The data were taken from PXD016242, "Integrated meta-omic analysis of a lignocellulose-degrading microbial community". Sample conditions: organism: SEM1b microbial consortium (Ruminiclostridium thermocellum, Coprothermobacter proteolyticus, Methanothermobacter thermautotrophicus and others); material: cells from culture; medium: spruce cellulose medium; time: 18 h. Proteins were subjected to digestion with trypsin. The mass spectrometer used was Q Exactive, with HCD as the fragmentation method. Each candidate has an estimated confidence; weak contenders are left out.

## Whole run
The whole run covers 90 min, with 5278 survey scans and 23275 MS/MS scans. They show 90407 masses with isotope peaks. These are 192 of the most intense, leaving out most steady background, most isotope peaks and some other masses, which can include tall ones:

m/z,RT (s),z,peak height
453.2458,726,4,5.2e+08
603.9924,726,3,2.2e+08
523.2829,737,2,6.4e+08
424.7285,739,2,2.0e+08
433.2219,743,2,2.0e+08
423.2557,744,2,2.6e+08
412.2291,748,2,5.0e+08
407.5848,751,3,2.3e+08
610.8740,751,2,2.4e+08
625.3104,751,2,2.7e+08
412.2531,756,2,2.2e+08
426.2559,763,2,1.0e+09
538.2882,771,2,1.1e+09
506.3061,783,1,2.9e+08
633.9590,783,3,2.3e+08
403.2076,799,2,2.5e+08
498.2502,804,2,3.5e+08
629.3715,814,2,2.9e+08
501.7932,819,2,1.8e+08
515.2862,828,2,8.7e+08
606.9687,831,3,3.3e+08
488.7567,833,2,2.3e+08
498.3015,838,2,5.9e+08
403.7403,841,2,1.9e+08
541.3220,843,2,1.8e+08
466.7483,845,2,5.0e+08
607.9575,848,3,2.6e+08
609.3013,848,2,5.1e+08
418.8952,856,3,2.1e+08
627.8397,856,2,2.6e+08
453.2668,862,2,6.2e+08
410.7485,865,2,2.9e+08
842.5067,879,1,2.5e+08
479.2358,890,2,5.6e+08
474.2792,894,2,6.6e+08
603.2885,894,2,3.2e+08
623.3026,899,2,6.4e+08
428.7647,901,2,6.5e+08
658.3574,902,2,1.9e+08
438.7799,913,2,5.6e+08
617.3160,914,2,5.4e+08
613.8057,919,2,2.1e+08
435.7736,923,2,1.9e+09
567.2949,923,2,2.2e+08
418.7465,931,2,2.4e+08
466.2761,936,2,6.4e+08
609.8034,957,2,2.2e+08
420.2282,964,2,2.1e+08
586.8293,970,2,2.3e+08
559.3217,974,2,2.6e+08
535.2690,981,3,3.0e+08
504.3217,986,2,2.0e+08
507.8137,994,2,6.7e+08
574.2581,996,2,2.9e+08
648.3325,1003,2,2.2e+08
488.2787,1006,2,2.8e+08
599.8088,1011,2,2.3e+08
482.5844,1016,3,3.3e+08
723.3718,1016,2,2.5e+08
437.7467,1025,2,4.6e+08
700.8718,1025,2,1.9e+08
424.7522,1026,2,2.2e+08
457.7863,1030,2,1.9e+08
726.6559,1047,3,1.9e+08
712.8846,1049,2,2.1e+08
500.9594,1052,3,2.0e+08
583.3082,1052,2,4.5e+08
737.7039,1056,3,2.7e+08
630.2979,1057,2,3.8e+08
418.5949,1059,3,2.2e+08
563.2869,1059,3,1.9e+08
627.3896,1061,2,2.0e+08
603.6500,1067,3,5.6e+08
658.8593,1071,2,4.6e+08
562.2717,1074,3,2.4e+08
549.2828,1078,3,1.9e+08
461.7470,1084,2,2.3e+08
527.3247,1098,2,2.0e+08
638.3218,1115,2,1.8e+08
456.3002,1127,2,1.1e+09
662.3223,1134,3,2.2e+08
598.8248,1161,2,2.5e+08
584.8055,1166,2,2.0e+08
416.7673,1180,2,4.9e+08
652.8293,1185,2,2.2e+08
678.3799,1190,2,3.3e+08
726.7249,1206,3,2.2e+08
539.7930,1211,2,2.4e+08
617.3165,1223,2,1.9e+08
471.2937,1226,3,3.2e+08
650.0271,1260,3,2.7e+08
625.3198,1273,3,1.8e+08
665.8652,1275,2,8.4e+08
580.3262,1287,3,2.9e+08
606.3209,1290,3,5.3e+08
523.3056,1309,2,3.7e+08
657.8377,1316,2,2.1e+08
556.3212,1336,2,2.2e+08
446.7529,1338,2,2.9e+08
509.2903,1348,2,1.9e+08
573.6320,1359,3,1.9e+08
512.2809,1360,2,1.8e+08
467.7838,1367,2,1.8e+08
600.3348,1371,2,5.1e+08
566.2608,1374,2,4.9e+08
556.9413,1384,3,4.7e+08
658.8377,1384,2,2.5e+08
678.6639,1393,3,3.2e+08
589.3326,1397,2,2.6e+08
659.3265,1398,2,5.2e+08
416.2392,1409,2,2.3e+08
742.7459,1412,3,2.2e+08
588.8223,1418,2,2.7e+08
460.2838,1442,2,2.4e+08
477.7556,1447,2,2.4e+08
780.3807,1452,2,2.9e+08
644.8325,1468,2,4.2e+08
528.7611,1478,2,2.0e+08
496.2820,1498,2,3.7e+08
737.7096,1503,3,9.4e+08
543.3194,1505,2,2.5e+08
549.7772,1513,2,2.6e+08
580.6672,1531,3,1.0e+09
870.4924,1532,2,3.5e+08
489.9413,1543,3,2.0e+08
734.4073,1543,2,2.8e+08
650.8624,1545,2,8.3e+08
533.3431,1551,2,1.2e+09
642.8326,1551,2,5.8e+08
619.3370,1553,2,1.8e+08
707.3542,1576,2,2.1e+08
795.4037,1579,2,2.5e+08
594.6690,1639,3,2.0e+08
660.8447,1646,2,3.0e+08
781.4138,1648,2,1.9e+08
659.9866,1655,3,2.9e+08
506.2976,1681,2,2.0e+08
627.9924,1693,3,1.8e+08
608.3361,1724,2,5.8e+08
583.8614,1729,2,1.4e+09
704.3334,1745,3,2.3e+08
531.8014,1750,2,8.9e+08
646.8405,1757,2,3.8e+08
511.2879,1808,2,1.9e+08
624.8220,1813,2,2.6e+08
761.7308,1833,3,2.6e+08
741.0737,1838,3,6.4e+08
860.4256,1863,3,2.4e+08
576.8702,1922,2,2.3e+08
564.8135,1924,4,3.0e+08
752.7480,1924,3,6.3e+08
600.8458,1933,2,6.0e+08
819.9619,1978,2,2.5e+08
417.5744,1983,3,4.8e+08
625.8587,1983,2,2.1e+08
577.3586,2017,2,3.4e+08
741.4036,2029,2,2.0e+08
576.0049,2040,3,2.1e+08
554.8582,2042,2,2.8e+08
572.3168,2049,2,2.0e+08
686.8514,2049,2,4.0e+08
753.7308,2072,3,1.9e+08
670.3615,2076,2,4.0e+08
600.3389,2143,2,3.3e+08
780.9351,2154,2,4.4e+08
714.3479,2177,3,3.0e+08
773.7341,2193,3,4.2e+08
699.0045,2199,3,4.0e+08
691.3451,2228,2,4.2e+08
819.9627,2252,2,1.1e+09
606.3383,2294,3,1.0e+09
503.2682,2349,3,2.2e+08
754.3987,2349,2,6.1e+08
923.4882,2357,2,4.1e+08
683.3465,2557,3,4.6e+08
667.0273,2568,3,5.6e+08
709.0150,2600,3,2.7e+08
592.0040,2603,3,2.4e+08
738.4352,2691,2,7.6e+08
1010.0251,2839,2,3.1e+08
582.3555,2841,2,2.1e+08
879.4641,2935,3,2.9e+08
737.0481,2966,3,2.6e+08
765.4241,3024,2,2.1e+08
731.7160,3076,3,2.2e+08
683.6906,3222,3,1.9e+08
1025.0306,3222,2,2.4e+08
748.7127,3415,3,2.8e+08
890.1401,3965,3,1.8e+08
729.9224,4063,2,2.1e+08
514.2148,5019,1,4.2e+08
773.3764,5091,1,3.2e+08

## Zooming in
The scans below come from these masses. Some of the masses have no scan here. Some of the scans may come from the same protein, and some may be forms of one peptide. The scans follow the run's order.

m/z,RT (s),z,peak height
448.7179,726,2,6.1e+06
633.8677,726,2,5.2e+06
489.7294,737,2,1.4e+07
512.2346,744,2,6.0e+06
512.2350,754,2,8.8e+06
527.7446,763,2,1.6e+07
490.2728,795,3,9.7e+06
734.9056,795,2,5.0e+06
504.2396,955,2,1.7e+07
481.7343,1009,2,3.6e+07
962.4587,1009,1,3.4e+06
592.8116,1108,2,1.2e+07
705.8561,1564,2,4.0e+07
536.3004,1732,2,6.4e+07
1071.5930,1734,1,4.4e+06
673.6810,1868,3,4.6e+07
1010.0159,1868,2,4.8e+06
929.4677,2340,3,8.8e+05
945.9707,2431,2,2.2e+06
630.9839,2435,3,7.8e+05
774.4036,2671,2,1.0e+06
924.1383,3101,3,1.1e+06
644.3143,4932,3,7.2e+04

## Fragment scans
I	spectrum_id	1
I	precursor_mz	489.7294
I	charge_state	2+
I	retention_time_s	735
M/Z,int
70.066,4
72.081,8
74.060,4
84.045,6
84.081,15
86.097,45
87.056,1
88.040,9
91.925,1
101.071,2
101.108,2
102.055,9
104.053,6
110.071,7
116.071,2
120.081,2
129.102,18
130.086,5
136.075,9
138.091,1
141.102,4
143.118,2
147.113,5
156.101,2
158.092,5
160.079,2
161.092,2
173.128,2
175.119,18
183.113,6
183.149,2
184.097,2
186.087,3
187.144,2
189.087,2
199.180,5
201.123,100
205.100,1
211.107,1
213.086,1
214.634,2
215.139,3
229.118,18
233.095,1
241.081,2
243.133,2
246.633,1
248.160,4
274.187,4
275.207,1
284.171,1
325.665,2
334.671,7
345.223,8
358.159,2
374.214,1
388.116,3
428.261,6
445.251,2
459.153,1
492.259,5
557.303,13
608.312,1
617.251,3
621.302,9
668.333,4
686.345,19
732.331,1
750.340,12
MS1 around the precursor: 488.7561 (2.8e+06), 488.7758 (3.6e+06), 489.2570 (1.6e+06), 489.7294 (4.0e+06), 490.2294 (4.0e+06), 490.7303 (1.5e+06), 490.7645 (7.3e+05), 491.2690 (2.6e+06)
Candidate peptides:
1. DLEEM(+15.99)AVR, 99%
Peak assignments: y1 +R at 175.12 | y2 +V at 274.19 | y3 +A at 345.22 | y4 +M(+15.99) at 492.26 | y4²⁺ at 246.63 | y5 +E at 621.30 | y6 +E at 750.34 | b2 +DL at 229.12 | b3 +E at 358.16 | y1-NH3 at 158.09 | y4-CH4SO at 428.26 | y4-CH4SO²⁺ at 214.63 | y5-CH4SO at 557.30 | y6-CH4SO at 686.35 | y6-H2O at 732.33 | b2-H2O at 211.11 | a1 at 88.04 | a2 at 201.12 | int LE-CO at 215.14 | int LE at 243.13 | immonium V at 72.08 | immonium E-H2O at 84.05 | immonium L/I at 86.10 | immonium E at 102.06 | immonium M at 104.05

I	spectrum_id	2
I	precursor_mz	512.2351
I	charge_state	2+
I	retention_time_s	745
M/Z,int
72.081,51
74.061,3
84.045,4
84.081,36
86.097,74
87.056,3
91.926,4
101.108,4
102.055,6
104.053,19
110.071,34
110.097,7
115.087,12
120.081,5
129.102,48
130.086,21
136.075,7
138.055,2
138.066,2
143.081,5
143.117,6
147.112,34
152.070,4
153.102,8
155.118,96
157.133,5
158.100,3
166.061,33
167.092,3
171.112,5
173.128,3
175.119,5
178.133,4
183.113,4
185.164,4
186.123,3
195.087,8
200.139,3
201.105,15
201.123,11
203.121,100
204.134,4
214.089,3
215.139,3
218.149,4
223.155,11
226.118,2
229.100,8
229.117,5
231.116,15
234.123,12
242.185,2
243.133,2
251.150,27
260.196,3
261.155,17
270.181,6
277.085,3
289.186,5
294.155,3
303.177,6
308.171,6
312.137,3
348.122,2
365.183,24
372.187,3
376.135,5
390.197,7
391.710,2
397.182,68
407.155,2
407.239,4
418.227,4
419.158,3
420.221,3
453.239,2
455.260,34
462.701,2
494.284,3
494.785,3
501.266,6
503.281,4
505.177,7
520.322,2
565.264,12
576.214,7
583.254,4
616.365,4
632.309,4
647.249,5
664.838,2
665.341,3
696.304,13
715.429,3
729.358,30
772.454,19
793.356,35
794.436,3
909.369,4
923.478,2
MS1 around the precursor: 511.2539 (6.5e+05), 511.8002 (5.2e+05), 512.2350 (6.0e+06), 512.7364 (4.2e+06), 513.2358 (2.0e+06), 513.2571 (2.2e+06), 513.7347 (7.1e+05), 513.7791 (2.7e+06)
Candidate peptides:
1. VMPMM(+15.99)EAAK, 95%
Peak assignments: y1 +K at 147.11 | y2 +A at 218.15 | y3 +A at 289.19 | y4 +E at 418.23 | y5 +M(+15.99) at 565.26 | y6 +M at 696.30 | y7 +P at 793.36 | y7²⁺ at 397.18 | y8²⁺ +M at 462.70 | b2 +VM at 231.12 | y1-H2O at 129.10 | y1-NH3 at 130.09 | y2-H2O at 200.14 | y2-NH3 at 201.12 | y4-NH3²⁺ at 201.11 | y5-CH4SO at 501.27 | y6-CH4SO at 632.31 | y7-CH4SO at 729.36 | y7-CH4SO²⁺ at 365.18 | a2 at 203.12 | int M(+15.99)EA at 348.12 | int PMM(+15.99) at 376.14 | int M(+15.99)EAA at 419.16 | int PMM(+15.99)E at 505.18 | int PMM(+15.99)EA at 576.21 | int PMM(+15.99)EAA at 647.25 | immonium V at 72.08 | immonium E-H2O at 84.05 | immonium K-NH3 at 84.08 | immonium K at 101.11 | immonium E at 102.06 | immonium M at 104.05
Likely also present: IHGVIIEGGK, 2+, precursor 511.80. Ions: y2 at 204.13 | b2 at 251.15 | y3 at 261.16 | b3 at 308.17 | y4 at 390.20 | b4 at 407.24 | y5 at 503.28 | b5 at 520.32 | y6 at 616.37 | y7 at 715.43 | y8 at 772.45

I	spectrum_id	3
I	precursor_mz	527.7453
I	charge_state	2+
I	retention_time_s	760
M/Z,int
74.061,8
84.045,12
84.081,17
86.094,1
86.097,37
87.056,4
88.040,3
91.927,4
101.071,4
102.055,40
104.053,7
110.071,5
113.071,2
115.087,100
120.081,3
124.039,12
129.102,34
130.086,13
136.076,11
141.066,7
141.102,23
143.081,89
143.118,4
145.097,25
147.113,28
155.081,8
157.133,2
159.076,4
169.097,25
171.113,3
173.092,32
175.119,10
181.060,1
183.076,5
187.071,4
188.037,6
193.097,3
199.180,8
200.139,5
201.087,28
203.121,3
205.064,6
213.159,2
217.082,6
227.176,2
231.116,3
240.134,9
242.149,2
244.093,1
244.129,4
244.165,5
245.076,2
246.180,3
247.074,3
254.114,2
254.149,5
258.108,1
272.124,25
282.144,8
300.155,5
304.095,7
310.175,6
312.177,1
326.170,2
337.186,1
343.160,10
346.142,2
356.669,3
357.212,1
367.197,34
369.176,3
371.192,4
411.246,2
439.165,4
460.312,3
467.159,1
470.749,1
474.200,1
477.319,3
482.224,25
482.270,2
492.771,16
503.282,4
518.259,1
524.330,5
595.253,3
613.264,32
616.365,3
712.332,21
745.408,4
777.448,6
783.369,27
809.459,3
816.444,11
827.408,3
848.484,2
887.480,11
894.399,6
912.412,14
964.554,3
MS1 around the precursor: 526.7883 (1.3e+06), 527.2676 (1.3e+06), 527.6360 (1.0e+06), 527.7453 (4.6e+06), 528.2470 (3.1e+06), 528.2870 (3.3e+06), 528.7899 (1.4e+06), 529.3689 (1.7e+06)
Candidate peptides:
1. AAEAVMDGYK, 99%
Peak assignments: y1 +K at 147.11 | y2 +Y at 310.18 | y3 +G at 367.20 | y4 +D at 482.22 | y5 +M at 613.26 | y6 +V at 712.33 | y6²⁺ at 356.67 | y7 +A at 783.37 | y8 +E at 912.41 | b2 +AA at 143.08 | b3 +E at 272.12 | b4 +A at 343.16 | y1-H2O at 129.10 | y1-NH3 at 130.09 | y5-H2O at 595.25 | y8-H2O at 894.40 | b3-H2O at 254.11 | a2 at 115.09 | a3 at 244.13 | int AV-CO at 143.12 | int AV at 171.11 | int AE-CO at 173.09 | int AE-H2O at 183.08 | int AE at 201.09 | int VM-CO at 203.12 | int VM at 231.12 | int MD at 247.07 | int EAV-H2O at 282.14 | int EAV at 300.16 | int MDG at 304.10 | int VMD at 346.14 | int AEAV at 371.19 | int MDGY at 467.16 | immonium E-H2O at 84.05 | immonium K-NH3 at 84.08 | immonium D at 88.04 | immonium E at 102.06 | immonium M at 104.05 | immonium Y at 136.08
Likely also present: APAAELQEVK, 2+, precursor 528.29. Ions: b2 at 169.10 | b3 at 240.13 | y2 at 246.18 | y4 at 503.28 | y5 at 616.37 | y6 at 745.41 | y7 at 816.44 | y8 at 887.48

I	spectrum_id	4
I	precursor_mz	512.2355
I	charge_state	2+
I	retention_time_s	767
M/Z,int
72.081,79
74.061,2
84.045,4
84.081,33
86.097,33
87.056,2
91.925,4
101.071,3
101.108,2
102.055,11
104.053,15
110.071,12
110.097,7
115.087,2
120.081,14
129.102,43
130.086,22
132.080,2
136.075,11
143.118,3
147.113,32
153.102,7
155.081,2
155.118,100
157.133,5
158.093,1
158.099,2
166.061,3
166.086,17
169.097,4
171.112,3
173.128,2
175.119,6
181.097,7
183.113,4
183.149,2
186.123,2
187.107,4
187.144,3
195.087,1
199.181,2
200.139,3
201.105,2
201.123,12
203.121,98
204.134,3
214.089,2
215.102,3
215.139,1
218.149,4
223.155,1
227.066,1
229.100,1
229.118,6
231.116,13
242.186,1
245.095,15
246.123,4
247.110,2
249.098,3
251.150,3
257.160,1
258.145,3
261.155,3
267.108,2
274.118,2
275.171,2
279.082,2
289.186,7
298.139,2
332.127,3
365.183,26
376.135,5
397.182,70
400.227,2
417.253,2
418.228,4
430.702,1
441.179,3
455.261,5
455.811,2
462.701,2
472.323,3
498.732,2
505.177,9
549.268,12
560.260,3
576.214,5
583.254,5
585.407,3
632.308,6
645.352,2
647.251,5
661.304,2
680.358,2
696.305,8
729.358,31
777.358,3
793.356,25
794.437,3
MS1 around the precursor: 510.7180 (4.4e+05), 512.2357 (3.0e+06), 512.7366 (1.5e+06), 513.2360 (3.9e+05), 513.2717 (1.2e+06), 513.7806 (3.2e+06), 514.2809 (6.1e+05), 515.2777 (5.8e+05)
Same precursor as scan 2 and at about the same time. A modification may sit on another residue here, which would move the fragments between the two sites. Recurring here: that scan's y1, y2, y3, y4, y6, y7, y7²⁺ and y8²⁺.
Candidate peptides:
1. VMPM(+15.99)MEAAK, 98%
Peak assignments: y1 +K at 147.11 | y2 +A at 218.15 | y3 +A at 289.19 | y4 +E at 418.23 | y5 +M at 549.27 | y6 +M(+15.99) at 696.31 | y7 +P at 793.36 | y7²⁺ at 397.18 | y8²⁺ +M at 462.70 | b2 +VM at 231.12 | y1-H2O at 129.10 | y1-NH3 at 130.09 | y2-H2O at 200.14 | y2-NH3 at 201.12 | y4-NH3²⁺ at 201.11 | y6-CH4SO at 632.31 | y7-CH4SO at 729.36 | y7-CH4SO²⁺ at 365.18 | y8-CH4SO²⁺ at 430.70 | a2 at 203.12 | int MP at 229.10 | int PM(+15.99) at 245.10 | int M(+15.99)M at 279.08 | int MEA at 332.13 | int MPM(+15.99) at 376.14 | int PM(+15.99)ME at 505.18 | int PM(+15.99)MEA at 576.21 | int PM(+15.99)MEAA at 647.25 | immonium V at 72.08 | immonium E-H2O at 84.05 | immonium K-NH3 at 84.08 | immonium K at 101.11 | immonium E at 102.06 | immonium M at 104.05

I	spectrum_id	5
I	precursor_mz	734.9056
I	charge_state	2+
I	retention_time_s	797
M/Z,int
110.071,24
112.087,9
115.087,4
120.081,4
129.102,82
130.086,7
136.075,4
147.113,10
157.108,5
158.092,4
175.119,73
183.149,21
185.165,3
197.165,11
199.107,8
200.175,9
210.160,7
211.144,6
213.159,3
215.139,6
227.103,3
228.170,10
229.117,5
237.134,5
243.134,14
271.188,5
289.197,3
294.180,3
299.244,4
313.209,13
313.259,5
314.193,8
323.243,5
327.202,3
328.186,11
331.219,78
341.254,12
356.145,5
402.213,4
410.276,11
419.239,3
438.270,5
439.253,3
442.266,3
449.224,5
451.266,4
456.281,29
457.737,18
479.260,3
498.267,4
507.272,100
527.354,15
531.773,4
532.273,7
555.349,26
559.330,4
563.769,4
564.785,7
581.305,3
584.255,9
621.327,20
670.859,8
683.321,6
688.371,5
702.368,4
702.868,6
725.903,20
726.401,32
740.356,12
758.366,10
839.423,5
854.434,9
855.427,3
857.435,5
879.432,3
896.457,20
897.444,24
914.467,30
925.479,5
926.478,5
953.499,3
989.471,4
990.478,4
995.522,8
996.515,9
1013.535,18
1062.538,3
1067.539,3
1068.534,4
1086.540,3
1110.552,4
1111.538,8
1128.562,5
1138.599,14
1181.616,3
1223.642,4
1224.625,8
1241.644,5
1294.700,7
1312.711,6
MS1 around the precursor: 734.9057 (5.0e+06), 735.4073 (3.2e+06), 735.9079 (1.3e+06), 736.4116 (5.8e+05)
Candidate peptides:
1. KVIDVPEEIDRR, 90%
Peak assignments: y1 +R at 175.12 | y2 +R at 331.22 | y4 +ID at 559.33 | y5 +E at 688.37 | y7 +PE at 914.47 | y7²⁺ at 457.74 | y8 +V at 1013.54 | y8²⁺ at 507.27 | y9 +D at 1128.56 | y9²⁺ at 564.79 | y10 +I at 1241.64 | y10²⁺ at 621.33 | y11²⁺ +V at 670.86 | b2 +KV at 228.17 | b3 +I at 341.25 | b4 +D at 456.28 | b5 +V at 555.35 | b10 at 1138.60 | b11 +R at 1294.70 | y1-H2O at 157.11 | y1-NH3 at 158.09 | y2-H2O at 313.21 | y2-NH3 at 314.19 | y7-H2O at 896.46 | y7-NH3 at 897.44 | y7-NH3²⁺ at 449.22 | y8-H2O at 995.52 | y8-NH3 at 996.52 | y8-H2O²⁺ at 498.27 | y9-H2O at 1110.55 | y9-NH3 at 1111.54 | y10-H2O at 1223.64 | y10-NH3 at 1224.63 | b2-H2O at 210.16 | b2-NH3 at 211.14 | b3-H2O at 323.24 | b4-H2O at 438.27 | b4-NH3 at 439.25 | a2 at 200.18 | a3 at 313.26 | a5 at 527.35 | precursor-H2O²⁺ at 725.90 | precursor-NH3²⁺ at 726.40 | int VI-CO at 185.17 | int PE-CO at 199.11 | int VI at 213.16 | int EI-CO at 215.14 | int PE at 227.10 | int ID at 229.12 | int EI at 243.13 | int VID at 328.19 | int PEE at 356.15 | int PEEID at 584.26 | int PEEIDR at 740.36 | immonium R-NH3 at 112.09

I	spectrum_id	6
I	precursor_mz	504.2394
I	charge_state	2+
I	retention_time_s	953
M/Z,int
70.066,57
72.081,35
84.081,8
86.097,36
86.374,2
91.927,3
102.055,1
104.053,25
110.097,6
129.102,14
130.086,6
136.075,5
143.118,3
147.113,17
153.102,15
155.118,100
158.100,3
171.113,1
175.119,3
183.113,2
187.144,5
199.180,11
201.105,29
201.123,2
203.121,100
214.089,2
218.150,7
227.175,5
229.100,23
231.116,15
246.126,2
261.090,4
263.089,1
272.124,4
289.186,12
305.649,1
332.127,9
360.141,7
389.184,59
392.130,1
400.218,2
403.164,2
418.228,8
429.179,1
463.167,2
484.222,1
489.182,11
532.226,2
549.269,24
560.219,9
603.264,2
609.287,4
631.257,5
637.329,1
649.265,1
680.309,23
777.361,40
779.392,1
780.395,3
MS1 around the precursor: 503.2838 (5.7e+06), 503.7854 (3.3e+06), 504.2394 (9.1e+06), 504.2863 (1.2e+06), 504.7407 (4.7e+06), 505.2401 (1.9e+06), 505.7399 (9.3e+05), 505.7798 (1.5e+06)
Relative to scan 2, this peptide measures about 15.99 Da lighter. Recurring here: scan 2's b2, y1, y2, y3 and y4. Moved by the same mass, divided by the ion's charge: scan 2's y5 to 549.27, y6 to 680.31, y7 to 777.36, y7²⁺ to 389.18.
Candidate peptides:
1. VMPMMEAAK, 99%
Peak assignments: y1 +K at 147.11 | y2 +A at 218.15 | y3 +A at 289.19 | y4 +E at 418.23 | y5 +M at 549.27 | y6 +M at 680.31 | y7 +P at 777.36 | y7²⁺ at 389.18 | b2 +VM at 231.12 | y1-H2O at 129.10 | y1-NH3 at 130.09 | y2-NH3 at 201.12 | y4-H2O at 400.22 | y4-NH3²⁺ at 201.11 | a2 at 203.12 | int MP at 229.10 | int ME at 261.09 | int MM at 263.09 | int EAA at 272.12 | int MEA at 332.13 | int MPM at 360.14 | int MME at 392.13 | int MEAA at 403.16 | int MMEA at 463.17 | int PMME at 489.18 | int PMMEA at 560.22 | int PMMEAA at 631.26 | immonium P at 70.07 | immonium V at 72.08 | immonium K-NH3 at 84.08 | immonium E at 102.06 | immonium M at 104.05

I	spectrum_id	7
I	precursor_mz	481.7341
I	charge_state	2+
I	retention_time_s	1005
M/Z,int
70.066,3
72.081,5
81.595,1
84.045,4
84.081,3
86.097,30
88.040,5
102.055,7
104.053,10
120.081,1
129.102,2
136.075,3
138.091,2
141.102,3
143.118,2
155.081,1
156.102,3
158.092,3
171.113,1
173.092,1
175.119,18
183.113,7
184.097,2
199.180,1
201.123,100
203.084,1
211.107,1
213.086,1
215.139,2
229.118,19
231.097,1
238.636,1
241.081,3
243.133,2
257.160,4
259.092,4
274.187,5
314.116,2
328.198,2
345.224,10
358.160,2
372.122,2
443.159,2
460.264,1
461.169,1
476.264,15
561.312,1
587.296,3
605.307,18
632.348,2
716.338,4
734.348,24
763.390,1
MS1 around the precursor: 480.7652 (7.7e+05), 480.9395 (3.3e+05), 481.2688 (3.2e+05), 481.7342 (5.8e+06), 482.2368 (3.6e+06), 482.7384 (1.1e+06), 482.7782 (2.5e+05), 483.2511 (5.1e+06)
Relative to scan 1, this peptide measures about 15.99 Da lighter. Recurring here: scan 1's b2, b3, y1, y2 and y3. Shifted by that mass, divided by the ion's charge: scan 1's y4 to 476.26, y4²⁺ to 238.64, y5 to 605.31, y6 to 734.35.
Candidate peptides:
1. DLEEMAVR, 99%
Peak assignments: y1 +R at 175.12 | y2 +V at 274.19 | y3 +A at 345.22 | y4 +M at 476.26 | y4²⁺ at 238.64 | y5 +E at 605.31 | y6 +E at 734.35 | b2 +DL at 229.12 | b3 +E at 358.16 | y1-NH3 at 158.09 | y2-NH3 at 257.16 | y3-NH3 at 328.20 | y5-H2O at 587.30 | y6-H2O at 716.34 | b2-H2O at 211.11 | a1 at 88.04 | a2 at 201.12 | int AV-CO at 143.12 | int AV at 171.11 | int MA at 203.08 | int LE-CO at 215.14 | int EE-CO at 231.10 | int EE-H2O at 241.08 | int LE at 243.13 | int EE at 259.09 | int EEMA at 461.17 | immonium V at 72.08 | immonium E-H2O at 84.05 | immonium L/I at 86.10 | immonium E at 102.06 | immonium M at 104.05

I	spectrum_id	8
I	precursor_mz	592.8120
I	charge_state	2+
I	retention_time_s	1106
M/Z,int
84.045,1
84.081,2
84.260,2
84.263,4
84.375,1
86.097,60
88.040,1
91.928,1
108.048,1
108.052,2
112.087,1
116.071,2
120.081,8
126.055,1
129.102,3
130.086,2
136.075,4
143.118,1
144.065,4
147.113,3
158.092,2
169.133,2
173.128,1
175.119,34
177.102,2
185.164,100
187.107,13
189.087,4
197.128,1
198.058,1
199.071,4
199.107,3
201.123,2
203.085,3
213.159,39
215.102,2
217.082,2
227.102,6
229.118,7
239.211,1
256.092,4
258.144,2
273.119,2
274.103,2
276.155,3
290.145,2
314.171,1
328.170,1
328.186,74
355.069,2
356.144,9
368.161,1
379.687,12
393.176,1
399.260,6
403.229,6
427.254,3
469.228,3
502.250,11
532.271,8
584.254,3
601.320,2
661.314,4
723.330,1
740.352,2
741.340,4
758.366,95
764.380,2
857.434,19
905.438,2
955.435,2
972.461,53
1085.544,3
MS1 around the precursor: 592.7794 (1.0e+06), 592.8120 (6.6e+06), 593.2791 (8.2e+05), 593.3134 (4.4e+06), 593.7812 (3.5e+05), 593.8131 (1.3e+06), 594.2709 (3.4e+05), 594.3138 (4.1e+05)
Candidate peptides:
1. VIDVPEEIDR, 99%
Peak assignments: y1 +R at 175.12 | y2 +D at 290.15 | y3 +I at 403.23 | y4 +E at 532.27 | y5 +E at 661.31 | y6 +P at 758.37 | y6²⁺ at 379.69 | y7 +V at 857.43 | y8 +D at 972.46 | y9 +I at 1085.54 | b2 +VI at 213.16 | b3 +D at 328.19 | b4 +V at 427.25 | y1-NH3 at 158.09 | y2-NH3 at 273.12 | y6-H2O at 740.35 | y6-NH3 at 741.34 | y8-NH3 at 955.44 | b7-H2O at 764.38 | a2 at 185.16 | a4 at 399.26 | int VP-CO at 169.13 | int DV-CO at 187.11 | int VP at 197.13 | int PE-CO at 199.11 | int ID-CO at 201.12 | int DV at 215.10 | int PE at 227.10 | int ID at 229.12 | int PEE at 356.14 | int PEEI at 469.23 | int PEEID at 584.25 | immonium E-H2O at 84.05 | immonium L/I at 86.10 | immonium D at 88.04 | immonium R-NH3 at 112.09

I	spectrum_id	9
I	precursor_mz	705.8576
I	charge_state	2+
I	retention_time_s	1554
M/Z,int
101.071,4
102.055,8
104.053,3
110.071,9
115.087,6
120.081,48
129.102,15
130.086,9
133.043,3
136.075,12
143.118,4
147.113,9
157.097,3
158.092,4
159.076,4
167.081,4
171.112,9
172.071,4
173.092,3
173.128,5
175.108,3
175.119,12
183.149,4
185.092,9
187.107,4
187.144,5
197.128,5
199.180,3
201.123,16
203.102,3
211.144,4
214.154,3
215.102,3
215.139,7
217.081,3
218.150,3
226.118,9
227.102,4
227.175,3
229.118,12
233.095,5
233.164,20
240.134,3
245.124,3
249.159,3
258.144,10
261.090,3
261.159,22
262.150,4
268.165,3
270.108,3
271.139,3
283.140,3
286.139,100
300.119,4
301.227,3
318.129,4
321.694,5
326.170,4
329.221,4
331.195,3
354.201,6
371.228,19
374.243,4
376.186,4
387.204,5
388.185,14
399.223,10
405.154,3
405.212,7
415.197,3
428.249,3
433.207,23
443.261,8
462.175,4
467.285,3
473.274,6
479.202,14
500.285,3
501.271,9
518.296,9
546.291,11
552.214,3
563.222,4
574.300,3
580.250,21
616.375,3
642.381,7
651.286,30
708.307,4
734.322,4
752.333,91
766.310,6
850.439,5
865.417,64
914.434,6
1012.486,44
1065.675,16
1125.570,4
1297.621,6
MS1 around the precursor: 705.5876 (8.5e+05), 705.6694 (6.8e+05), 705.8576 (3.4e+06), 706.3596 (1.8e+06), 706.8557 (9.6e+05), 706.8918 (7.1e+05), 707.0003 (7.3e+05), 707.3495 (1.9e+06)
Candidate peptides:
1. IGDLFITATGC(+57.02)SR, 99%
Peak assignments: y1 +R at 175.12 | y2 +S at 262.15 | y4 +GC(+57.02) at 479.20 | y5 +T at 580.25 | y6 +A at 651.29 | y7 +T at 752.33 | y8 +I at 865.42 | y9 +F at 1012.49 | y10 +L at 1125.57 | y12 +GD at 1297.62 | b2 +IG at 171.11 | b3 +D at 286.14 | b4 +L at 399.22 | b5 +F at 546.29 | y1-NH3 at 158.09 | y2-NH3 at 245.12 | y3-NH3 at 405.15 | y4-NH3 at 462.18 | y5-NH3 at 563.22 | y7-H2O at 734.32 | a2 at 143.12 | a3 at 258.14 | a4 at 371.23 | a5 at 518.30 | int TG at 159.08 | int TA at 173.09 | int IT-CO at 187.14 | int IT-H2O at 197.13 | int DL-CO at 201.12 | int IT at 215.14 | int DL at 229.12 | int LF-CO at 233.16 | int LF at 261.16 | int LFI at 374.24 | int DLF at 376.19 | int GDLF at 433.21 | immonium F at 120.08 | immonium C(cam) at 133.04

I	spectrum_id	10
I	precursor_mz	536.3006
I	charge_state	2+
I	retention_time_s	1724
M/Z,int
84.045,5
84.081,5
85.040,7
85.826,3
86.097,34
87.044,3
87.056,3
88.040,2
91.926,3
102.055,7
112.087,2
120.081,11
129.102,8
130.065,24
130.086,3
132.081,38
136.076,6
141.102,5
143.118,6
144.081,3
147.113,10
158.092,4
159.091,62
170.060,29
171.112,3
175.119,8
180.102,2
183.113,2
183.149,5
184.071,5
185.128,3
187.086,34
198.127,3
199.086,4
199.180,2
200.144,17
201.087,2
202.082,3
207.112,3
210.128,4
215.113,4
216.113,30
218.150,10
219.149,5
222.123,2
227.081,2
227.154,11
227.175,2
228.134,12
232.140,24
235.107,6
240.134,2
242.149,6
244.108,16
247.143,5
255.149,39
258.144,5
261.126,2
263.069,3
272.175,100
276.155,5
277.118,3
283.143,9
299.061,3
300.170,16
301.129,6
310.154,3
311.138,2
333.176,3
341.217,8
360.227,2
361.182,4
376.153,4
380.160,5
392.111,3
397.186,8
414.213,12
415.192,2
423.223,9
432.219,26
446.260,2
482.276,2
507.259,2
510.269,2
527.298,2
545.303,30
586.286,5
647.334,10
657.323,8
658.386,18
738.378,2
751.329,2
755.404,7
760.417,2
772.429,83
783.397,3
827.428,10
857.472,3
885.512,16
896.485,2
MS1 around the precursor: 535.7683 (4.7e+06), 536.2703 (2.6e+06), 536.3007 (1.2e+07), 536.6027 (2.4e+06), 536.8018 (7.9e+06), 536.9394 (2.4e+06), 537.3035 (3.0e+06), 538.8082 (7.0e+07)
Candidate peptides:
1. WINLLAEGR, 99%
Peak assignments: y1 +R at 175.12 | y2 +G at 232.14 | y3 +E at 361.18 | y4 +A at 432.22 | y5 +L at 545.30 | y6 +L at 658.39 | y7 +N at 772.43 | y8 +I at 885.51 | b2 +WI at 300.17 | b3 +N at 414.21 | b4 +L at 527.30 | y1-NH3 at 158.09 | y2-NH3 at 215.11 | y4-NH3 at 415.19 | y7-NH3 at 755.40 | b3-NH3 at 397.19 | b4-NH3 at 510.27 | a2 at 272.18 | int LA at 185.13 | int LL-CO at 199.18 | int AE at 201.09 | int LL at 227.18 | int IN at 228.13 | int INL at 341.22 | immonium E-H2O at 84.05 | immonium L/I at 86.10 | immonium N at 87.06 | immonium E at 102.06 | immonium R-NH3 at 112.09 | immonium W at 159.09

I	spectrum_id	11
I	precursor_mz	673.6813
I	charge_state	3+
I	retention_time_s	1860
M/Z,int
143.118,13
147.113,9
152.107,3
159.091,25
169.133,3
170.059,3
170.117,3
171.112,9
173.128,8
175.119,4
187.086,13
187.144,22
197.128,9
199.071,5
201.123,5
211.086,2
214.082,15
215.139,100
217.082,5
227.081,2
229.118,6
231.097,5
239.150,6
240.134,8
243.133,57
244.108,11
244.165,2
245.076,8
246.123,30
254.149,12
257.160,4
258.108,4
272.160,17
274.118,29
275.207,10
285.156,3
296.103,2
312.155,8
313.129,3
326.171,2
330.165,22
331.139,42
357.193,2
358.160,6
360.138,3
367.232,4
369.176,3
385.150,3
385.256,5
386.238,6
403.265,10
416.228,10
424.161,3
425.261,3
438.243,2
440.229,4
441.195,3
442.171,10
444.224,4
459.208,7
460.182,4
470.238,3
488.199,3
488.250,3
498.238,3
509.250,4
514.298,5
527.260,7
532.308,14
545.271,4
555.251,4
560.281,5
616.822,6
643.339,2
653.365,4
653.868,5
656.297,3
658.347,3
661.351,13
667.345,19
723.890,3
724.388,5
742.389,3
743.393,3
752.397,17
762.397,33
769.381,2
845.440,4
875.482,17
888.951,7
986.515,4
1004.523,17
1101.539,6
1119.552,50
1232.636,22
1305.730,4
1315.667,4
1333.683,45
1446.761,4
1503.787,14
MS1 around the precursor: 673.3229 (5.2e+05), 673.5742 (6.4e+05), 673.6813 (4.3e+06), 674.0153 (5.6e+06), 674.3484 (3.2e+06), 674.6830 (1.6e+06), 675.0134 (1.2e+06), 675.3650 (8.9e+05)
Candidate peptides:
1. LESWGITIDELTEEQKK, 99%
Peak assignments: y1 +K at 147.11 | y2 +K at 275.21 | y3 +Q at 403.27 | y4 +E at 532.31 | y5 +E at 661.35 | y6 +T at 762.40 | y7 +L at 875.48 | y7²⁺ at 438.24 | y8 +E at 1004.52 | y9 +D at 1119.55 | y9²⁺ at 560.28 | y10 +I at 1232.64 | y10²⁺ at 616.82 | y11 +T at 1333.68 | y11²⁺ at 667.35 | y12 +I at 1446.76 | y12²⁺ at 723.89 | y13 +G at 1503.79 | y13²⁺ at 752.40 | y14²⁺ +W at 845.44 | y15²⁺ +S at 888.95 | b2 +LE at 243.13 | b3 +S at 330.17 | y3-H2O at 385.26 | y3-NH3 at 386.24 | y4-H2O at 514.30 | y5-H2O at 643.34 | y8-H2O at 986.52 | y9-H2O at 1101.54 | y11-H2O at 1315.67 | y13-H2O²⁺ at 743.39 | b3-H2O at 312.16 | b4-H2O at 498.24 | b5-H2O at 555.25 | b7-H2O at 769.38 | a2 at 215.14 | int GI-CO at 143.12 | int GI at 171.11 | int ES-H2O at 199.07 | int ID-CO at 201.12 | int ES at 217.08 | int ID at 229.12 | int TE at 231.10 | int WG at 244.11 | int DE at 245.08 | int SW-CO at 246.12 | int GIT-H2O at 254.15 | int QK at 257.16 | int EQ at 258.11 | int GIT at 272.16 | int SW at 274.12 | int SWG-H2O at 313.13 | int SWG at 331.14 | int WGI at 357.19 | int IDE at 358.16 | int TEE at 360.14 | int SWGI at 444.22 | int TIDE at 459.21 | int ESWG at 460.18 | int TEEQ at 488.20 | immonium W at 159.09 | y12²⁺ 13C at 724.39

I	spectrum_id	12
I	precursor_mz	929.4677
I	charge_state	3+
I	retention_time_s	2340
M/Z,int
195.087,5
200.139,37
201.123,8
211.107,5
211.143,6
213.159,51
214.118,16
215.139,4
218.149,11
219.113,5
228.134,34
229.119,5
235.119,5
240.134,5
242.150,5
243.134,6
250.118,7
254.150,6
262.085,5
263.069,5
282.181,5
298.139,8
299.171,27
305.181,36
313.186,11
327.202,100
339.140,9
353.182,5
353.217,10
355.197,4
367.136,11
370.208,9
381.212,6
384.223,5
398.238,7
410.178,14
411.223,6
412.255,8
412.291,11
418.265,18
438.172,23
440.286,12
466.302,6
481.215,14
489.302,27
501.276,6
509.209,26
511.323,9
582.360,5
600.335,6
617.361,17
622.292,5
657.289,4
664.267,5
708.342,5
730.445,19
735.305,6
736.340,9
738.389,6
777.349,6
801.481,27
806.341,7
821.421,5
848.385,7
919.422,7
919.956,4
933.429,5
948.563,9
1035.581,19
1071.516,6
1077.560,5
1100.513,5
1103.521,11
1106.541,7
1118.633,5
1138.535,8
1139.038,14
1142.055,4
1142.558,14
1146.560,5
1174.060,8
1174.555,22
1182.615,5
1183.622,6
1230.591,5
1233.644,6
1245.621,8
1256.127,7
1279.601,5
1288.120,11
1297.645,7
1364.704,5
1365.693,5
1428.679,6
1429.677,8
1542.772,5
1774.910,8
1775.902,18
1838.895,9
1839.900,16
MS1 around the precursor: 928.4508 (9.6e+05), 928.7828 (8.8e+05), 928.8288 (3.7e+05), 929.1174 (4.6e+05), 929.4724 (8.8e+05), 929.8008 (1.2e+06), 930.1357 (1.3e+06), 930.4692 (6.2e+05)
Candidate peptides:
1. LVNLAAGDGHPAEIMDM(+15.99)SFALQALSAK, 98%
Peak assignments: y2 +AK at 218.15 | y3 +S at 305.18 | y4 +L at 418.27 | y5 +A at 489.30 | y6 +Q at 617.36 | y7 +L at 730.45 | y8 +A at 801.48 | y10 +SF at 1035.58 | y11 +M(+15.99) at 1182.62 | y12 +D at 1297.65 | y13 +M at 1428.68 | y17 at 1838.90 | y17²⁺ at 919.96 | y22²⁺ at 1138.54 | y23²⁺ +A at 1174.06 | y24²⁺ +L at 1230.59 | b2 +LV at 213.16 | b3 +N at 327.20 | b4 +L at 440.29 | b5 +A at 511.32 | b6 +A at 582.36 | b13 at 1245.62 | y2-H2O at 200.14 | y2-NH3 at 201.12 | y6-NH3 at 600.34 | y12-CH4SO at 1233.64 | y17-CH4SO at 1774.91 | y22-CH4SO²⁺ at 1106.54 | y23-CH4SO²⁺ at 1142.06 | a4 at 412.29 | int PAE at 298.14 | int NLA at 299.17 | int ALQ at 313.19 | int GDGH at 367.14 | int NLAA at 370.21 | int ALQA at 384.22 | int VNLA at 398.24 | int PAEI at 411.22 | int PAEIMD at 657.29 | y22²⁺ 13C at 1139.04 | y23²⁺ 13C at 1174.56 | y11 13C at 1183.62 | y13 13C at 1429.68 | y17 13C at 1839.90

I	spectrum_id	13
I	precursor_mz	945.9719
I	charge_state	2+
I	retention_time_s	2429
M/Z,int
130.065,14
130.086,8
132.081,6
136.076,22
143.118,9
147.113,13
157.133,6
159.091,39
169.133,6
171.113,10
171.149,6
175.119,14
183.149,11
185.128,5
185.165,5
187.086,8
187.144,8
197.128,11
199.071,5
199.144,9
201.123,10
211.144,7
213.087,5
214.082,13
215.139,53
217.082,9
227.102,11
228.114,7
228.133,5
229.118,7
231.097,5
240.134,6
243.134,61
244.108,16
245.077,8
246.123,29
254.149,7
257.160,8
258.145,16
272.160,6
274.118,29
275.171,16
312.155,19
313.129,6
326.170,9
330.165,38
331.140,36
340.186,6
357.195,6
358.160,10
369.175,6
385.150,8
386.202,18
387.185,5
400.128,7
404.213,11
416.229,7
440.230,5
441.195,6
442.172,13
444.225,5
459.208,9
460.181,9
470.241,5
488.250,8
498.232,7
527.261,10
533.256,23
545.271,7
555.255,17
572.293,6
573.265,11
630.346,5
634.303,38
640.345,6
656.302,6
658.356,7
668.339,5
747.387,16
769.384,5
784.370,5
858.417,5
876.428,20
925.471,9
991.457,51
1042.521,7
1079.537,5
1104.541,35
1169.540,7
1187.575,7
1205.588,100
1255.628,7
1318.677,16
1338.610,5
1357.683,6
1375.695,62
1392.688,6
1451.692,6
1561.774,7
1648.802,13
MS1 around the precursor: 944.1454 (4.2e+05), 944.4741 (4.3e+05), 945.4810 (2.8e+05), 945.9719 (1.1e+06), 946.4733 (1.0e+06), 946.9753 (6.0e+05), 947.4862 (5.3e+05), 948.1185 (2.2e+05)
Against scan 11, this peptide measures about 128.09 Da lighter. Shared peaks include that scan's b2, b3 and y1. Moved by the same mass: scan 11's y3 to 275.17 (y2 here), y4 to 404.21 (y3 here), y5 to 533.26 (y4 here), y6 to 634.30 (y5 here), y7 to 747.39 (y6 here).
Candidate peptides:
1. LESWGITIDELTEEQK, 99%
Peak assignments: y1 +K at 147.11 | y2 +Q at 275.17 | y3 +E at 404.21 | y4 +E at 533.26 | y5 +T at 634.30 | y6 +L at 747.39 | y7 +E at 876.43 | y8 +D at 991.46 | y9 +I at 1104.54 | y10 +T at 1205.59 | y11 +I at 1318.68 | y12 +G at 1375.70 | y13 +W at 1561.77 | y14 +S at 1648.80 | b2 +LE at 243.13 | b3 +S at 330.17 | b5 +WG at 573.27 | y1-NH3 at 130.09 | y2-H2O at 257.16 | y2-NH3 at 258.15 | y3-H2O at 386.20 | y3-NH3 at 387.19 | y7-H2O at 858.42 | y10-H2O at 1187.58 | y12-H2O at 1357.68 | b3-H2O at 312.16 | b4-H2O at 498.23 | b5-H2O at 555.26 | b6-H2O at 668.34 | b7-H2O at 769.38 | a2 at 215.14 | a5 at 545.27 | int GI-CO at 143.12 | int GI at 171.11 | int ES-H2O at 199.07 | int ID-CO at 201.12 | int TE-H2O at 213.09 | int ES at 217.08 | int ID at 229.12 | int TE at 231.10 | int WG at 244.11 | int DE at 245.08 | int SW-CO at 246.12 | int GIT-H2O at 254.15 | int GIT at 272.16 | int SW at 274.12 | int SWG-H2O at 313.13 | int SWG at 331.14 | int WGI at 357.20 | int IDE at 358.16 | int SWGI at 444.23 | int TIDE at 459.21 | int ESWG at 460.18 | immonium W at 159.09

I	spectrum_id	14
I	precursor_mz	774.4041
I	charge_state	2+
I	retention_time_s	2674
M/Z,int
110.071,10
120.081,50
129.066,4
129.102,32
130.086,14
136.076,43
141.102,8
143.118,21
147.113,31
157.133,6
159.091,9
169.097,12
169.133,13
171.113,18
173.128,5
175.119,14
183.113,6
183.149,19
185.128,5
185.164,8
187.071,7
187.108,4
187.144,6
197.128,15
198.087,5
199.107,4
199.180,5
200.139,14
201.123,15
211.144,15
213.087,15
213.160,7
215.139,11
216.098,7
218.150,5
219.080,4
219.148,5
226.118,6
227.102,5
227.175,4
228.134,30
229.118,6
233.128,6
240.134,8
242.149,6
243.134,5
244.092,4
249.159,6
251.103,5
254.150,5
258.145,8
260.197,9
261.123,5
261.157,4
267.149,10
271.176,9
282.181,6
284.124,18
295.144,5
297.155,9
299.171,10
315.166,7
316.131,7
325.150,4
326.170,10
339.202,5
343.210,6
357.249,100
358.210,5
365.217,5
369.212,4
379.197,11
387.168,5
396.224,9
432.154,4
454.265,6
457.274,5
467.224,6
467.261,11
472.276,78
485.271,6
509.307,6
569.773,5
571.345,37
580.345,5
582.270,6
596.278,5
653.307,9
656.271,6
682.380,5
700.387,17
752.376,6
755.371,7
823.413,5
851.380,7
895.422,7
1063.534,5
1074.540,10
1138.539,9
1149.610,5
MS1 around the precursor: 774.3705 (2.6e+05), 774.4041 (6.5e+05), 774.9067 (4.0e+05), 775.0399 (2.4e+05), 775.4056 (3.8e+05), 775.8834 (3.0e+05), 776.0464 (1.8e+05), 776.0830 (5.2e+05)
Candidate peptides:
1. GLGASVIVC(+47.98)EVDPIK, 90%
Peak assignments: y1 +K at 147.11 | y2 +I at 260.20 | y3 +P at 357.25 | y4 +D at 472.28 | y5 +V at 571.35 | y6 +E at 700.39 | y7 +C(+47.98) at 851.38 | y9 +IV at 1063.53 | b2 +GL at 171.11 | b3 +G at 228.13 | b4 +A at 299.17 | b6 +SV at 485.27 | y1-H2O at 129.10 | y1-NH3 at 130.09 | y4-H2O at 454.27 | y6-H2O at 682.38 | b6-H2O at 467.26 | b7-H2O at 580.35 | a2 at 143.12 | a3 at 200.14 | a4 at 271.18 | a6 at 457.27 | int GAS-H2O at 198.09 | int GAS at 216.10 | int ASV-H2O at 240.13 | int LGA at 242.15 | int ASV at 258.15 | int GASV at 315.17 | int DPI at 326.17

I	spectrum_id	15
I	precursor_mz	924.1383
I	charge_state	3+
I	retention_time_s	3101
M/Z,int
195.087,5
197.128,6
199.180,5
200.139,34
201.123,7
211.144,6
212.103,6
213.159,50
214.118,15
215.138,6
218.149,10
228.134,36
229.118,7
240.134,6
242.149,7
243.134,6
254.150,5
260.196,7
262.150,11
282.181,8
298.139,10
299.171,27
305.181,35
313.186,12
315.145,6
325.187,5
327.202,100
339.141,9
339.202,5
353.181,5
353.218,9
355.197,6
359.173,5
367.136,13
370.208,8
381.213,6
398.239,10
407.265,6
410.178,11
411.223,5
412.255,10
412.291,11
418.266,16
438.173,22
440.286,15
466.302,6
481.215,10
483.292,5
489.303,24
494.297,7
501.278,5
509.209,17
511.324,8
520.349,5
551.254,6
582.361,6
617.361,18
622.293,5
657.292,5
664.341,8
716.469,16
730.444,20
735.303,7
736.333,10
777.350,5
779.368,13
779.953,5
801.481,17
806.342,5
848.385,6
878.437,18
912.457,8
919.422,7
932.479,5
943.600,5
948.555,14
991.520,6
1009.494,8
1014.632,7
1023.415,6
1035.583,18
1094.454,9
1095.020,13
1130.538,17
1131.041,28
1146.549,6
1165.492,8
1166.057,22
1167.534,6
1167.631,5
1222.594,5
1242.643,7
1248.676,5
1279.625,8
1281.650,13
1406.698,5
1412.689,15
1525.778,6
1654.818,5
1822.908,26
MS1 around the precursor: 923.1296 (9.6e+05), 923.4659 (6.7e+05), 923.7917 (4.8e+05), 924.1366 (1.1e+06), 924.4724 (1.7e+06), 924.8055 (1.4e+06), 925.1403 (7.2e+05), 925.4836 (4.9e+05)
Relative to scan 12, the neutral mass is about 15.99 Da lighter. The peaks in common include that scan's y2, y3, y4, y5, y6, y7, y8 and y10. Shifted by that mass, divided by the ion's charge: scan 12's y12 to 1281.65, y13 to 1412.69, y17 to 1822.91, y22²⁺ to 1130.54, y23²⁺ to 1166.06.
Candidate peptides:
1. LVNLAAGDGHPAEIMDMSFALQALSAK, 99%
Peak assignments: y2 +AK at 218.15 | y3 +S at 305.18 | y4 +L at 418.27 | y5 +A at 489.30 | y6 +Q at 617.36 | y7 +L at 730.44 | y8 +A at 801.48 | y9 +F at 948.56 | y10 +S at 1035.58 | y12 +DM at 1281.65 | y13 +M at 1412.69 | y14 +I at 1525.78 | y15 +E at 1654.82 | y17 +PA at 1822.91 | y21²⁺ at 1095.02 | y22²⁺ +A at 1130.54 | y23²⁺ +A at 1166.06 | y24²⁺ +L at 1222.59 | y25²⁺ +N at 1279.63 | b2 +LV at 213.16 | b3 +N at 327.20 | b4 +L at 440.29 | b5 +A at 511.32 | b6 +A at 582.36 | y2-H2O at 200.14 | y2-NH3 at 201.12 | b5-NH3 at 494.30 | a4 at 412.29 | int GH at 195.09 | int VN at 214.12 | int EI-CO at 215.14 | int NL at 228.13 | int LQ at 242.15 | int EI at 243.13 | int PAE at 298.14 | int NLA at 299.17 | int ALQ at 313.19 | int GDGH at 367.14 | int NLAA at 370.21 | int VNLA at 398.24 | int PAEI at 411.22 | int PAEIMD at 657.29 | y22²⁺ 13C at 1131.04

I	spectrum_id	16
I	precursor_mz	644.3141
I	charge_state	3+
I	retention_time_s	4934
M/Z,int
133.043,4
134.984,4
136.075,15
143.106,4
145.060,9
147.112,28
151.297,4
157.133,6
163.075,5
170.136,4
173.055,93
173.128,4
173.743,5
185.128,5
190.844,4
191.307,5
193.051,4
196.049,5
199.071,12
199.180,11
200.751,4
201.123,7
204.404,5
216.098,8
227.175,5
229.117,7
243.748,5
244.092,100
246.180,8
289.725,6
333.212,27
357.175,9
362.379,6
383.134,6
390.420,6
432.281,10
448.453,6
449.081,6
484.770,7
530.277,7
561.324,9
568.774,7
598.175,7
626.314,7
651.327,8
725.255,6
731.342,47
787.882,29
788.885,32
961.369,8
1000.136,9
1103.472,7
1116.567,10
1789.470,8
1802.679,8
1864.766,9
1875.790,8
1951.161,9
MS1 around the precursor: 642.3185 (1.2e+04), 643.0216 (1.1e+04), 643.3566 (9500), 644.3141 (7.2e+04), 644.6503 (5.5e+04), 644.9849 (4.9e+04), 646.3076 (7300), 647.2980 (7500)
Candidate peptides:
1. DGAILC(+57.02)NAGHFDVEVSVK, 99%
Peak assignments: y1 +K at 147.11 | y2 +V at 246.18 | y3 +S at 333.21 | y4 +V at 432.28 | y5 +E at 561.32 | y9²⁺ at 530.28 | y10 +G at 1116.57 | y12²⁺ +NA at 651.33 | y13²⁺ +C(+57.02) at 731.34 | y14²⁺ +L at 787.88 | b2 +DG at 173.06 | b3 +A at 244.09 | b4 +I at 357.18 | a2 at 145.06 | a3 at 216.10 | int AI-CO at 157.13 | int AI at 185.13 | int IL-CO at 199.18 | int VE-CO at 201.12 | int IL at 227.18 | int VE at 229.12 | immonium C(cam) at 133.04

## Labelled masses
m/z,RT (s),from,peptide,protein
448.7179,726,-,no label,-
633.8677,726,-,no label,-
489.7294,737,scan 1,DLEEM(+15.99)AVR,ahcY
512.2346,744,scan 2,VMPMM(+15.99)EAAK,ahcY
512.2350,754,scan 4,VMPM(+15.99)MEAAK,ahcY
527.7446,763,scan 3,AAEAVMDGYK,ahcY
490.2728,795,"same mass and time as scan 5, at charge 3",KVIDVPEEIDRR,ahcY
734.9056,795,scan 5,KVIDVPEEIDRR,ahcY
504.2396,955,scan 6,VMPMMEAAK,ahcY
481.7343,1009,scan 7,DLEEMAVR,ahcY
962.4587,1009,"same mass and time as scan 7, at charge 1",DLEEMAVR,ahcY
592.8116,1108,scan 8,VIDVPEEIDR,ahcY
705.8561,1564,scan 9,IGDLFITATGC(+57.02)SR,ahcY
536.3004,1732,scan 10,WINLLAEGR,ahcY
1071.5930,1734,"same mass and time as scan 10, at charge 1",WINLLAEGR,ahcY
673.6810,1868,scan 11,LESWGITIDELTEEQKK,ahcY
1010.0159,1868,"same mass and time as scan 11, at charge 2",LESWGITIDELTEEQKK,ahcY
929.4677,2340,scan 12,LVNLAAGDGHPAEIMDM(+15.99)SFALQALSAK,ahcY
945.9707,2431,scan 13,LESWGITIDELTEEQK,ahcY
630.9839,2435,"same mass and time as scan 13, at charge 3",LESWGITIDELTEEQK,ahcY
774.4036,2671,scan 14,GLGASVIVC(+47.98)EVDPIK,ahcY
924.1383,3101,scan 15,LVNLAAGDGHPAEIMDMSFALQALSAK,ahcY
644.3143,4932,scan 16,DGAILC(+57.02)NAGHFDVEVSVK,ahcY

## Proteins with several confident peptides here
- Scans 1, 2, 3, 4, 5, 6, 7, 8, 9, 10, 11, 12, 13, 14, 15 and 16: 12 peptides of Adenosylhomocysteinase (ahcY, A3DEQ3, Acetivibrio thermocellus). These scans cover residues 227-273, 285-310, 328-363, 375-386 and 392-408 of its 414 residues.